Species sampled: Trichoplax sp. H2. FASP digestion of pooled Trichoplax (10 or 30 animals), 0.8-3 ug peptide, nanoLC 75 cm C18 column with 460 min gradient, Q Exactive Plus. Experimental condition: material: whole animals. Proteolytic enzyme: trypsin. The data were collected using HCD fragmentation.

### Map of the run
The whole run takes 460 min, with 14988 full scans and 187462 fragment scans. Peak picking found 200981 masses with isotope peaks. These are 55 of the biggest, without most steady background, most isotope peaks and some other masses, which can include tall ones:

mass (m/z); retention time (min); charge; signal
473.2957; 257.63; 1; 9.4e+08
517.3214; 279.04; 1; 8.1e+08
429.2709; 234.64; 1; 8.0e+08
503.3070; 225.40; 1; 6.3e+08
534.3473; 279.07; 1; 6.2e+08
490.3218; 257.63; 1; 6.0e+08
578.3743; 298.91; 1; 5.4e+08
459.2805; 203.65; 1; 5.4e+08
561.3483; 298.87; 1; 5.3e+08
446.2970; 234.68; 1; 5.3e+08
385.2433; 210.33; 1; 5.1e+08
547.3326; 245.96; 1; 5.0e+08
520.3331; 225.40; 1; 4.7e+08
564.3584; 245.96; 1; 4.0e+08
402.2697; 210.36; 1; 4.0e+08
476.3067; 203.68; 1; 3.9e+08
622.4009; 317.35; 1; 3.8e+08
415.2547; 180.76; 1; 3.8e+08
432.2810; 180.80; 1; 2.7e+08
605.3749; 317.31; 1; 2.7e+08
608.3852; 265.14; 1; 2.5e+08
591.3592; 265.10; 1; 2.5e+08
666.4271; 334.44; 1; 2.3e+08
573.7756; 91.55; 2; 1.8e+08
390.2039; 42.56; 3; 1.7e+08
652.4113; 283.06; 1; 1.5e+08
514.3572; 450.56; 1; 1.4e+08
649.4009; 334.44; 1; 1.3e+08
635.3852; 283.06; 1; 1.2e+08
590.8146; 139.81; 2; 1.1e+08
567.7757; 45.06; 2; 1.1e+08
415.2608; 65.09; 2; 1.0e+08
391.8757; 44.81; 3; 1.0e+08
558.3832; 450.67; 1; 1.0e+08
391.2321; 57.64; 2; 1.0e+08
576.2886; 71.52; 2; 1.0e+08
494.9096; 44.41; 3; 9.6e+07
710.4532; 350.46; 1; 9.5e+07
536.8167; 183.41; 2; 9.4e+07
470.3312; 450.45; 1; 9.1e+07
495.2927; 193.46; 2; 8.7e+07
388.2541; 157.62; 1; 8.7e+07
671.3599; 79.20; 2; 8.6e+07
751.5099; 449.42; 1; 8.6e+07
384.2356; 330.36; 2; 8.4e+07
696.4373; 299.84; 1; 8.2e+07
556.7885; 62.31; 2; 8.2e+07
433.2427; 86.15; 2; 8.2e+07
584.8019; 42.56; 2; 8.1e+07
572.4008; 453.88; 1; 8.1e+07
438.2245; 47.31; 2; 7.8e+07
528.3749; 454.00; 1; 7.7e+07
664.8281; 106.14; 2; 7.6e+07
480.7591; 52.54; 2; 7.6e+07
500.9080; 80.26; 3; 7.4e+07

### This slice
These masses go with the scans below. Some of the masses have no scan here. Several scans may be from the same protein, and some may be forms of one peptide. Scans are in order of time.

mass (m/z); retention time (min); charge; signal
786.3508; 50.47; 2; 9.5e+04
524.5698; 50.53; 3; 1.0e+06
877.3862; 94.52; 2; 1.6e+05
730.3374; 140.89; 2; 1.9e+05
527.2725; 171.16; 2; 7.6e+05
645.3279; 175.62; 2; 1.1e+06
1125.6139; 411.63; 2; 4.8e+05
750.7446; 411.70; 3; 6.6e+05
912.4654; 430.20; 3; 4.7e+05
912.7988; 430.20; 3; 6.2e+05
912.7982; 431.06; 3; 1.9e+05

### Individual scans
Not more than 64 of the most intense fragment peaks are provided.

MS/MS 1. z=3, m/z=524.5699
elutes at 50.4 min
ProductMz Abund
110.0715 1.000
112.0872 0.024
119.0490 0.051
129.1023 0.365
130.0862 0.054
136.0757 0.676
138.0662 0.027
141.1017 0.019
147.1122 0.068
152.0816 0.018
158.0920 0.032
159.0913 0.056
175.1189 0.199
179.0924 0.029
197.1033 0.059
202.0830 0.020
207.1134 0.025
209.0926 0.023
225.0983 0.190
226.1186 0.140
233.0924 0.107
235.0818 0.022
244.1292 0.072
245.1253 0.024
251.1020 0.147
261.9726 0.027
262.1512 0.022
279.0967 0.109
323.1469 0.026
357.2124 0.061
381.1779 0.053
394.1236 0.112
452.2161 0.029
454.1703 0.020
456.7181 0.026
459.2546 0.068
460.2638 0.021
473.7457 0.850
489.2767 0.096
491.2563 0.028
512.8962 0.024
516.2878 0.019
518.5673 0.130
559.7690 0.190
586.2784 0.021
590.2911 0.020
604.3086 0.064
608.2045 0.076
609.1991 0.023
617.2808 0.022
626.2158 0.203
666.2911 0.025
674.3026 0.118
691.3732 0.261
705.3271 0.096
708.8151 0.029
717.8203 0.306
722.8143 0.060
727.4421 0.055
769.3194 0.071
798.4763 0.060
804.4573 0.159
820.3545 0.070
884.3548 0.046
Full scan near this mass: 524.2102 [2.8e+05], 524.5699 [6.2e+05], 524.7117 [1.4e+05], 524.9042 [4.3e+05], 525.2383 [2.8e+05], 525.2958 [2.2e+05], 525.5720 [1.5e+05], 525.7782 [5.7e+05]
Annotation:
m/z 110.0715: imm(H)
m/z 112.0872: imm(R-NH3)
m/z 158.0920: y1-NH3
m/z 159.0913: imm(W)
m/z 175.1189: y1
m/z 197.1033: a2
m/z 202.0830: internal-SN
m/z 225.0983: b2
m/z 245.1253: y2-NH3
m/z 262.1512: y2
m/z 454.1703: b4
m/z 473.7457: y7++
m/z 489.2767: y4
m/z 518.5673: precursor-H2O+++
m/z 559.7690: y9++
m/z 604.3086: y5
m/z 608.2045: b6-H2O
m/z 617.2808: y10++
m/z 626.2158: b6
m/z 674.3026: y11++
m/z 708.8151: y12-H2O++
m/z 717.8203: y12++
Match: HSNDGDWRDQVSR (confidence 0.99)
Source protein: Dynein axonemal light chain 1 (TRIADDRAFT_56121, B3RX87, Trichoplax adhaerens)
Probable co-eluting peptide: YDDMAASM(ox)K/2 at m/z 524.21, with y1 147.1122, b2 279.0967, y3 381.1779, b3 394.1236, y4 452.2161, y7 769.3194

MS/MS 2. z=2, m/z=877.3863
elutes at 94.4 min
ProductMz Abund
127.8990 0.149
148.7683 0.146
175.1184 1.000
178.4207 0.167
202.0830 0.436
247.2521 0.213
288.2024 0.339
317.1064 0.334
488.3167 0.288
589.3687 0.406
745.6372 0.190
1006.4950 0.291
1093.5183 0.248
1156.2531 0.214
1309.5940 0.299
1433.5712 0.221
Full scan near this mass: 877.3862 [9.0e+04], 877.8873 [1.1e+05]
Annotation:
m/z 175.1184: y1
m/z 202.0830: b2
m/z 288.2024: y2
m/z 317.1064: b3
m/z 488.3167: y4
m/z 589.3687: y5
m/z 1006.4950: y8
m/z 1093.5183: y9
m/z 1309.5940: y11
Match: SNDQDTSEC(cam)QTSLIR (confidence 0.99)
Source protein: Nuclear pore complex protein Nup153 (TRIADDRAFT_57982, B3S2D4, Trichoplax adhaerens)

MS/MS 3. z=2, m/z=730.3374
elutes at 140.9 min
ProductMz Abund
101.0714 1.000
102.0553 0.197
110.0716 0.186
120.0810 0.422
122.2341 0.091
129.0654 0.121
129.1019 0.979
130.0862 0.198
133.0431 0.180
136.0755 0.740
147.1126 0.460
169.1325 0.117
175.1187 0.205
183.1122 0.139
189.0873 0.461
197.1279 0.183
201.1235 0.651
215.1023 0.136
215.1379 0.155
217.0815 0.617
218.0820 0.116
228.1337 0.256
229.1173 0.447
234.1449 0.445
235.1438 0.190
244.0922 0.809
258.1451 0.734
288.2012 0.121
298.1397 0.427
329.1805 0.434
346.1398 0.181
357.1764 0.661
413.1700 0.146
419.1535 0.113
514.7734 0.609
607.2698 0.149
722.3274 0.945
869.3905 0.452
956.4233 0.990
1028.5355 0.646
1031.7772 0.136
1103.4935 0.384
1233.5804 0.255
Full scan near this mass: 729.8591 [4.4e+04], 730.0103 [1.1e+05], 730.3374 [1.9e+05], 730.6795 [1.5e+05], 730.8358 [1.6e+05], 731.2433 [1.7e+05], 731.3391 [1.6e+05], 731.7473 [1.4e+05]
Annotation:
m/z 101.0714: imm(Q)
m/z 102.0553: imm(E)
m/z 120.0810: imm(F)
m/z 129.1019: y1-H2O
m/z 130.0862: y1-NH3
m/z 147.1126: y1
m/z 201.1235: a2
m/z 229.1173: b2
m/z 234.1449: y2
m/z 329.1805: a3
m/z 357.1764: b3
m/z 607.2698: y11-H2O++
m/z 722.3274: y7
m/z 869.3905: y8
m/z 956.4233: y9
m/z 1103.4935: y10
Match: IDQFSFGNSTESK (confidence 0.99)
Source protein: Nuclear pore complex protein Nup153 (TRIADDRAFT_57982, B3S2D4, Trichoplax adhaerens)

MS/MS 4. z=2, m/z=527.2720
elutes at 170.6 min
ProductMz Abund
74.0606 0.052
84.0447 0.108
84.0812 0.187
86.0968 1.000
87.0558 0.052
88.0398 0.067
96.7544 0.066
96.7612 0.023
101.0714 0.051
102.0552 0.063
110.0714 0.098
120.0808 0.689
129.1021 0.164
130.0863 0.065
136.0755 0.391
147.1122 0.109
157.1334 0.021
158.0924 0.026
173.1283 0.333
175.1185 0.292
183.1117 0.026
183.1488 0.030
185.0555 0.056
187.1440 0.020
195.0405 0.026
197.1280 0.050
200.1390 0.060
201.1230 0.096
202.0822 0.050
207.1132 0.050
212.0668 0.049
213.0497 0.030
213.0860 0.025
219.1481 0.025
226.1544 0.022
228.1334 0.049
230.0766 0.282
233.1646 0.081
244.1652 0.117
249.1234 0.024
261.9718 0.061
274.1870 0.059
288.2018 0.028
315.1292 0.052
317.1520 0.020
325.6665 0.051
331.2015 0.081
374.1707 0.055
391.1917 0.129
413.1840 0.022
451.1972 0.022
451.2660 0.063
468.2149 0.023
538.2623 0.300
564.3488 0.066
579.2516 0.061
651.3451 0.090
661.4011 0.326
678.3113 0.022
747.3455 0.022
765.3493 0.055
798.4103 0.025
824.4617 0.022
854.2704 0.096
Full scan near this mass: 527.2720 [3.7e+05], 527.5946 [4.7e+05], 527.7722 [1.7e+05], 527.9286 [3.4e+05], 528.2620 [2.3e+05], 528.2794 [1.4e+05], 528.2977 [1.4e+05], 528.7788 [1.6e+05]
Annotation:
m/z 86.0968: imm(L/I)
m/z 87.0558: imm(N)
m/z 88.0398: a1
m/z 136.0755: imm(Y)
m/z 158.0924: y1-NH3
m/z 175.1185: y1
m/z 202.0822: a2
m/z 212.0668: b2-H2O
m/z 213.0497: b2-NH3
m/z 230.0766: b2
m/z 288.2018: y2
m/z 331.2015: y5++
m/z 451.2660: y3
m/z 564.3488: y4
m/z 661.4011: y5
m/z 824.4617: y6
Match: DNYPLYIR (confidence 0.99)
Source protein: Trafficking protein particle complex subunit 2-like protein (TRIADDRAFT_50816, B3S7G1, Trichoplax adhaerens)
Probable co-eluting peptide: ETTHQVSFLFTDR/3 at m/z 527.59, with y3 391.1917, y4 538.2623, y5 651.3451, y6 798.4103

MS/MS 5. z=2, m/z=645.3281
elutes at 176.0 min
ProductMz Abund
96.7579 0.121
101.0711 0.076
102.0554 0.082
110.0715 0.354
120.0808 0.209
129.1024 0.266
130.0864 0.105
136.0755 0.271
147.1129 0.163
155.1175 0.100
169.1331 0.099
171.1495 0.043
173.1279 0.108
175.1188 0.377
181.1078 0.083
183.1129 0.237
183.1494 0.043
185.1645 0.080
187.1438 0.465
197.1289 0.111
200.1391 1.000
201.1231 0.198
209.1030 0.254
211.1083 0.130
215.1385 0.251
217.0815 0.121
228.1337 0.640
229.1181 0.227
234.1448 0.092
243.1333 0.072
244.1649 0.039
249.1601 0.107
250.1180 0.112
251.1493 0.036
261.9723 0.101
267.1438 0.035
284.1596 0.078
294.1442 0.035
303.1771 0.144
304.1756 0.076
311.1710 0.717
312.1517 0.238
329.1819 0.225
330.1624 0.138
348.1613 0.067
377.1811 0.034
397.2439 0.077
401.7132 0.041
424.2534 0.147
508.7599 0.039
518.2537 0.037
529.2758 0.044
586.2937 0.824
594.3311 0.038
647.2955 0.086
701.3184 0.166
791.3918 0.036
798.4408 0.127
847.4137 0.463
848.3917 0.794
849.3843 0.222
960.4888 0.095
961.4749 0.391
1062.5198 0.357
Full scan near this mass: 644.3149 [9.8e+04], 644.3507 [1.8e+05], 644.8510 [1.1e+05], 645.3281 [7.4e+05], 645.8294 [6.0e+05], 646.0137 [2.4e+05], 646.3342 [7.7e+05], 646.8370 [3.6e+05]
Annotation:
m/z 102.0554: imm(E)
m/z 175.1188: y1
m/z 201.1231: a2
m/z 211.1083: b2-H2O
m/z 229.1181: b2
m/z 312.1517: b3-H2O
m/z 330.1624: b3
m/z 518.2537: y4
m/z 647.2955: y5
m/z 847.4137: y7
m/z 960.4888: y8
Match: IDTISIEEVDR (confidence 0.90)
Source protein: OBG-type G domain-containing protein (TRIADDRAFT_20516, B3RMM2, Trichoplax adhaerens)

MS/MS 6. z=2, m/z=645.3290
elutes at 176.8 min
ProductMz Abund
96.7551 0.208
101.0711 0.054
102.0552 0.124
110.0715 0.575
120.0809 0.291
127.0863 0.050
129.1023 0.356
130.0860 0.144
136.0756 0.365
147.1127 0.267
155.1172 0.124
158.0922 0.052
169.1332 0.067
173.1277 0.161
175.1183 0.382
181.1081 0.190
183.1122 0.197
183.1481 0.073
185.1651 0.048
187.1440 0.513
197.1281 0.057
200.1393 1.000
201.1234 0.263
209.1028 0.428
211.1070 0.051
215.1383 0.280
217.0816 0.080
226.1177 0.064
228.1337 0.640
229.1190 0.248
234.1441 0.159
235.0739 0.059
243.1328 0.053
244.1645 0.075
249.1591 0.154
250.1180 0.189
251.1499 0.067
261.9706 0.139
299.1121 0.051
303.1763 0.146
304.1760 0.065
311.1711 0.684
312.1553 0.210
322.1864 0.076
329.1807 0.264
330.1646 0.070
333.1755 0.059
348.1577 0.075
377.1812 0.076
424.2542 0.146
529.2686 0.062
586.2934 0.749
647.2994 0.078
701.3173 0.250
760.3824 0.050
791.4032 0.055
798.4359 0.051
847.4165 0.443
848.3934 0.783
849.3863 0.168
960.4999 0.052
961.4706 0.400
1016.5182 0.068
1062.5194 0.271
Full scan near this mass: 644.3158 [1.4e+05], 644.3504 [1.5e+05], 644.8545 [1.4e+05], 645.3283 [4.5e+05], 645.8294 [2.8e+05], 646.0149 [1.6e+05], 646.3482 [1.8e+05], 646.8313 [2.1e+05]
The same precursor as scan 5. Recurring here: that scan's b2, b3, y1, y5, y7 and y8.
Annotation:
m/z 102.0552: imm(E)
m/z 158.0922: y1-NH3
m/z 175.1183: y1
m/z 201.1234: a2
m/z 211.1070: b2-H2O
m/z 229.1190: b2
m/z 312.1553: b3-H2O
m/z 330.1646: b3
m/z 647.2994: y5
m/z 760.3824: y6
m/z 847.4165: y7
m/z 960.4999: y8
Match: IDTISIEEVDR (confidence 0.90)
Source protein: OBG-type G domain-containing protein (TRIADDRAFT_20516, B3RMM2, Trichoplax adhaerens)

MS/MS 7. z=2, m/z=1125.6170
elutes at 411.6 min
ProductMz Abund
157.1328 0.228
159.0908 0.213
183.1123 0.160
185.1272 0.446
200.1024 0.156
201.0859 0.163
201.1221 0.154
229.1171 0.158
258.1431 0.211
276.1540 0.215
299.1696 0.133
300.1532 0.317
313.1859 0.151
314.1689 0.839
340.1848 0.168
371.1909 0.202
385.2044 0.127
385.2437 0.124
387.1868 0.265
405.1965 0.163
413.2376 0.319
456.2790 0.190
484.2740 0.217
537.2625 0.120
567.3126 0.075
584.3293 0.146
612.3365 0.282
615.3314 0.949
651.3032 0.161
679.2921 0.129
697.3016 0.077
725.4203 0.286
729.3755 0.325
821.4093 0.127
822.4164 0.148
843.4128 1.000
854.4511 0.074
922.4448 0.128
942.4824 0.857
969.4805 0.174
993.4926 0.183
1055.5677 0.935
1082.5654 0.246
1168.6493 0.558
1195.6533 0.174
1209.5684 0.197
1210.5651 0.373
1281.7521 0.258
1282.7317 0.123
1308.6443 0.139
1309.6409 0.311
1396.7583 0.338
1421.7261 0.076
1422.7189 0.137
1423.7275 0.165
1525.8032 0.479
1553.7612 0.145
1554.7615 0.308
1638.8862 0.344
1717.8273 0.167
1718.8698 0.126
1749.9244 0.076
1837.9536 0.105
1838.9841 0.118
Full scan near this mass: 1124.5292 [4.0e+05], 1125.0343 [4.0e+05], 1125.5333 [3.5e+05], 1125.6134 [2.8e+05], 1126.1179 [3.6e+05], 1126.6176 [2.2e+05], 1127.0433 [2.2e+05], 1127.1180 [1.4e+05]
Annotation:
m/z 157.1328: a2
m/z 185.1272: b2
m/z 200.1024: internal-AQ
m/z 201.0859: internal-AE
m/z 201.1221: internal-EV-CO
m/z 229.1171: internal-EV
m/z 258.1431: y2-H2O
m/z 276.1540: y2
m/z 299.1696: internal-VAQ
m/z 300.1532: internal-AEV
m/z 313.1859: internal-AQL
m/z 314.1689: b3
m/z 340.1848: internal-PIE
m/z 371.1909: internal-QLE
m/z 385.2437: a4
m/z 387.1868: y3-H2O
m/z 405.1965: y3
m/z 413.2376: b4
m/z 456.2790: a5
m/z 484.2740: b5
m/z 612.3365: b6
m/z 615.3314: y5
m/z 725.4203: b7
m/z 729.3755: y6
m/z 843.4128: y7
m/z 854.4511: b8
m/z 942.4824: y8
m/z 969.4805: b9
m/z 1055.5677: y9
m/z 1082.5654: b10
m/z 1168.6493: y10
m/z 1195.6533: b11
m/z 1396.7583: y12
m/z 1525.8032: y13
m/z 1638.8862: y14
m/z 1749.9244: y15-NH3
Match: LAEVAQLEDLLLVNNPIEEK (confidence 0.99)
Source protein: Dynein axonemal light chain 1 (TRIADDRAFT_56121, B3RX87, Trichoplax adhaerens)
Probable co-eluting peptide: STTGWYMLVTDATGLNFGDAK/2 at m/z 1124.53, with y5 537.2625, y6 651.3032, y8 821.4093, y10 993.4926, y12 1209.5684, y13 1308.6443, y14 1421.7261

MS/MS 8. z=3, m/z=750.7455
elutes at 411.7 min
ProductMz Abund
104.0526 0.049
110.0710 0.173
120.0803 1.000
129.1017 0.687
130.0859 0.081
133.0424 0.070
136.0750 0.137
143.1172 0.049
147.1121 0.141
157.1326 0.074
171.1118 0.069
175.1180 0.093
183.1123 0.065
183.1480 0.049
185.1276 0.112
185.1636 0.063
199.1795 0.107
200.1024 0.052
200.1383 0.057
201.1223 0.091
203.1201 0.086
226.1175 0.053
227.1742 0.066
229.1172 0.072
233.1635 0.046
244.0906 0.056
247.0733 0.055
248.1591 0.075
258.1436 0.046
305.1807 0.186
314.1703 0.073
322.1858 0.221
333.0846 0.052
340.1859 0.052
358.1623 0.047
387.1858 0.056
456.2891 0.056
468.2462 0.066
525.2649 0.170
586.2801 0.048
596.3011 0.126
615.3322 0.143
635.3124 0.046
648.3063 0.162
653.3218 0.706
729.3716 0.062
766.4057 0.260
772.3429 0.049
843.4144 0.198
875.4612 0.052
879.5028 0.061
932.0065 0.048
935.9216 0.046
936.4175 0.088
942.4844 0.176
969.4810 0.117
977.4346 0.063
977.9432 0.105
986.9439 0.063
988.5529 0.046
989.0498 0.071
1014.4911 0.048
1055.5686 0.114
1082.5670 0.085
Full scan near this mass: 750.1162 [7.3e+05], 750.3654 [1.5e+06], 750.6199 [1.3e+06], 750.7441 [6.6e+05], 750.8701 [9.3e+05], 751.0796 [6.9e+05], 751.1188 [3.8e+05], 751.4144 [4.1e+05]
Same neutral mass as scan 7, at another charge and at about the same time. Recurring here: that scan's b3, b9, b10, y5, y6, y7, y8 and y9.
Annotation:
m/z 129.1017: y1-H2O
m/z 130.0859: y1-NH3
m/z 147.1121: y1
m/z 157.1326: a2
m/z 185.1276: b2
m/z 258.1436: y2-H2O
m/z 314.1703: b3
m/z 387.1858: y3-H2O
m/z 615.3322: y5
m/z 729.3716: y6
m/z 843.4144: y7
m/z 875.4612: y15-NH3++
m/z 942.4844: y8
m/z 969.4810: b9
m/z 1055.5686: y9
m/z 1082.5670: b10
Match: LAEVAQLEDLLLVNNPIEEK (confidence 0.99)
Source protein: Dynein axonemal light chain 1 (TRIADDRAFT_56121, B3RX87, Trichoplax adhaerens)

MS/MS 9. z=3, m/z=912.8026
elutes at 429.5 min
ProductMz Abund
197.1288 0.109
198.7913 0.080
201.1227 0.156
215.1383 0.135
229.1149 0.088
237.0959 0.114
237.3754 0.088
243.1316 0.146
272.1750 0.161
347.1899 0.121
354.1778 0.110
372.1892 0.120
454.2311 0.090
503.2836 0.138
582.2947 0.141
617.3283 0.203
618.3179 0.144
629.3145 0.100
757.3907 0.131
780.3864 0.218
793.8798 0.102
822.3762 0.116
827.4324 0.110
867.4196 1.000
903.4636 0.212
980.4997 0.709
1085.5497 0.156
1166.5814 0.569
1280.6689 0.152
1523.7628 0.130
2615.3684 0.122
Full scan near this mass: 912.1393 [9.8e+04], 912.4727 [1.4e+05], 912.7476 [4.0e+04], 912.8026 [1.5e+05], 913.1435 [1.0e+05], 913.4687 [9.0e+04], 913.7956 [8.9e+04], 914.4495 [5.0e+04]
Annotation:
m/z 197.1288: internal-TL-H2O
m/z 201.1227: b2
m/z 215.1383: internal-TL
m/z 243.1316: internal-LE
m/z 354.1778: b4-H2O
m/z 372.1892: b4
m/z 454.2311: b5-NH3
m/z 503.2836: y4
m/z 582.2947: b6-H2O
m/z 617.3283: y5
m/z 780.3864: y6
m/z 867.4196: y7
m/z 980.4997: y8
m/z 1085.5497: b11
m/z 1166.5814: y9
Match: SLNGVEVLGDTLEQLWISYNNIEK selected as M+2 (confidence 0.85)
Source protein: Dynein axonemal light chain 1 (TRIADDRAFT_56121, B3RX87, Trichoplax adhaerens)

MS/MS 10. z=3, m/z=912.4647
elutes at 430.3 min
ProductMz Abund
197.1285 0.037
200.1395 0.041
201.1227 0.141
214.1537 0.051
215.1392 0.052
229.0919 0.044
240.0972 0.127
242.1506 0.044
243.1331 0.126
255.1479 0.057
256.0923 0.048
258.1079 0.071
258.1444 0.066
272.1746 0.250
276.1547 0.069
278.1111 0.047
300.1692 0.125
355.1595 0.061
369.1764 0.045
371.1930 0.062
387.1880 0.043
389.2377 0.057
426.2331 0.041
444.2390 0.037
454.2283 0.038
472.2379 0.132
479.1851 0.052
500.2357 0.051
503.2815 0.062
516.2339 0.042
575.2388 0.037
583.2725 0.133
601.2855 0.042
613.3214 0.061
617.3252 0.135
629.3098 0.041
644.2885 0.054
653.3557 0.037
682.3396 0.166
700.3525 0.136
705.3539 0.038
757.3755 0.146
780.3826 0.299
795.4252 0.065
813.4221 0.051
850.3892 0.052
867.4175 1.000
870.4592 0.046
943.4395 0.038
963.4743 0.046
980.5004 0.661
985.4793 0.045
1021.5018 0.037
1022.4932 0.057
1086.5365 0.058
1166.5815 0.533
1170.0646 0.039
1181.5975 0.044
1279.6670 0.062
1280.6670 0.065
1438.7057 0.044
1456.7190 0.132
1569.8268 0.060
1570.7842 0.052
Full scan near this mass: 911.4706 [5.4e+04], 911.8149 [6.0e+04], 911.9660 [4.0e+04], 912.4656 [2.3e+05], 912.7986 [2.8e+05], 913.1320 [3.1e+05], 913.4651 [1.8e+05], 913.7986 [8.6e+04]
Annotation:
m/z 197.1285: internal-TL-H2O
m/z 201.1227: b2
m/z 214.1537: internal-QL-CO
m/z 215.1392: internal-TL
m/z 229.0919: internal-NN
m/z 240.0972: internal-EQ-H2O
m/z 242.1506: internal-QL
m/z 243.1331: internal-LE
m/z 258.1079: internal-EQ
m/z 258.1444: y2-H2O
m/z 272.1746: internal-LW-CO
m/z 276.1547: y2
m/z 278.1111: internal-YN
m/z 300.1692: internal-LW
m/z 355.1595: b4-H2O
m/z 371.1930: internal-LEQ
m/z 387.1880: internal-LGDT
m/z 389.2377: y3
m/z 454.2283: b5-H2O
m/z 472.2379: b5
m/z 479.1851: internal-SYNN
m/z 503.2815: y4
m/z 583.2725: b6-H2O
m/z 601.2855: b6
m/z 617.3252: y5
m/z 682.3396: b7-H2O
m/z 700.3525: b7
m/z 780.3826: y6
m/z 795.4252: b8-H2O
m/z 813.4221: b8
m/z 850.3892: y7-NH3
m/z 867.4175: y7
m/z 870.4592: b9
m/z 963.4743: y8-NH3
m/z 980.5004: y8
m/z 985.4793: b10
m/z 1086.5365: b11
m/z 1166.5815: y9
m/z 1181.5975: b12-H2O
m/z 1279.6670: y10
m/z 1280.6670: y10 iso1
m/z 1438.7057: b14-H2O
m/z 1456.7190: b14
Match: SLN(deam)GVEVLGDTLEQLWISYNNIEK (confidence 0.95)
Source protein: Dynein axonemal light chain 1 (TRIADDRAFT_56121, B3RX87, Trichoplax adhaerens)

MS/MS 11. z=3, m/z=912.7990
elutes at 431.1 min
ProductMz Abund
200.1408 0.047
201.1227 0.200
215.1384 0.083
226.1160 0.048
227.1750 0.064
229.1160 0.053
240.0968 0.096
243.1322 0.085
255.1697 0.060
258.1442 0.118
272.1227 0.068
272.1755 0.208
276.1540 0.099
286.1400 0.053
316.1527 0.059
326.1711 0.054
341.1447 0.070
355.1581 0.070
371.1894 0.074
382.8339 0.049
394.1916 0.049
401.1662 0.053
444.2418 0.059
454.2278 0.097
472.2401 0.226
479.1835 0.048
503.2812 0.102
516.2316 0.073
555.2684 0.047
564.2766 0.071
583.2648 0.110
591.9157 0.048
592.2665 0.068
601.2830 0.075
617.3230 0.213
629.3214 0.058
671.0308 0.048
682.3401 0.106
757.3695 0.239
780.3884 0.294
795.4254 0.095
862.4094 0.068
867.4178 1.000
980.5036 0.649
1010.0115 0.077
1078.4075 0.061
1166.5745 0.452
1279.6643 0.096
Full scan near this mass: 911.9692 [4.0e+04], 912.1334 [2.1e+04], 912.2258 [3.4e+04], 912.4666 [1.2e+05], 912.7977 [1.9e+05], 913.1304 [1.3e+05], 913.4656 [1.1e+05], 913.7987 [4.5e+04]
Annotation:
m/z 201.1227: b2
m/z 215.1384: internal-TL
m/z 229.1160: internal-LN(deam)
m/z 243.1322: internal-LE
m/z 258.1442: y2-H2O
m/z 272.1227: internal-N(deam)GV
m/z 276.1540: y2
m/z 286.1400: internal-LN(deam)G
m/z 316.1527: b3
m/z 355.1581: b4-H2O
m/z 371.1894: internal-LEQ
m/z 401.1662: internal-N(deam)GVE
m/z 444.2418: a5
m/z 454.2278: b5-H2O
m/z 472.2401: b5
m/z 479.1835: internal-SYNN
m/z 503.2812: y4
m/z 583.2648: b6-H2O
m/z 601.2830: b6
m/z 617.3230: y5
m/z 682.3401: b7-H2O
m/z 780.3884: y6
m/z 795.4254: b8-H2O
m/z 867.4178: y7
m/z 980.5036: y8
m/z 1010.0115: y17-NH3++
m/z 1166.5745: y9
m/z 1279.6643: y10
Match: SLN(deam)GVEVLGDTLEQLWISYNNIEK selected as M+1 (confidence 0.90)
Source protein: Dynein axonemal light chain 1 (TRIADDRAFT_56121, B3RX87, Trichoplax adhaerens)

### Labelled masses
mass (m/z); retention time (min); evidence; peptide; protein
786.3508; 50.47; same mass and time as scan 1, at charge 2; HSNDGDWRDQVSR; Dynein axonemal light chain 1 (B3RX87)
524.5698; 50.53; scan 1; HSNDGDWRDQVSR; Dynein axonemal light chain 1 (B3RX87)
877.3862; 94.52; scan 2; SNDQDTSEC(cam)QTSLIR; Nuclear pore complex protein Nup153 (B3S2D4)
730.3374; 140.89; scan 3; IDQFSFGNSTESK; Nuclear pore complex protein Nup153 (B3S2D4)
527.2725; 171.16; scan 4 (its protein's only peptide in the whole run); DNYPLYIR; Trafficking protein particle complex subunit 2-like protein (B3S7G1) (rests on one peptide)
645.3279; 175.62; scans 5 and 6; IDTISIEEVDR; OBG-type G domain-containing protein (B3RMM2)
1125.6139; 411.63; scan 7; LAEVAQLEDLLLVNNPIEEK; Dynein axonemal light chain 1 (B3RX87)
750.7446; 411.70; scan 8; LAEVAQLEDLLLVNNPIEEK; Dynein axonemal light chain 1 (B3RX87)
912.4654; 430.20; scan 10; SLN(deam)GVEVLGDTLEQLWISYNNIEK; Dynein axonemal light chain 1 (B3RX87)
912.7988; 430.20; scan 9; SLNGVEVLGDTLEQLWISYNNIEK selected as M+2; Dynein axonemal light chain 1 (B3RX87)
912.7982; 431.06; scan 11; SLN(deam)GVEVLGDTLEQLWISYNNIEK selected as M+1; Dynein axonemal light chain 1 (B3RX87)

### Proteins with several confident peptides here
- Scans 1, 7, 8, 9, 10 and 11: 3 peptides of Dynein axonemal light chain 1 (TRIADDRAFT_56121, B3RX87, Trichoplax adhaerens). These scans cover residues 84-107 and 136-168 of its 194 residues.
- Scans 2 and 3: 2 peptides of Nuclear pore complex protein Nup153 (TRIADDRAFT_57982, B3S2D4, Trichoplax adhaerens). These scans cover residues 5-17 and 63-77 of its 899 residues.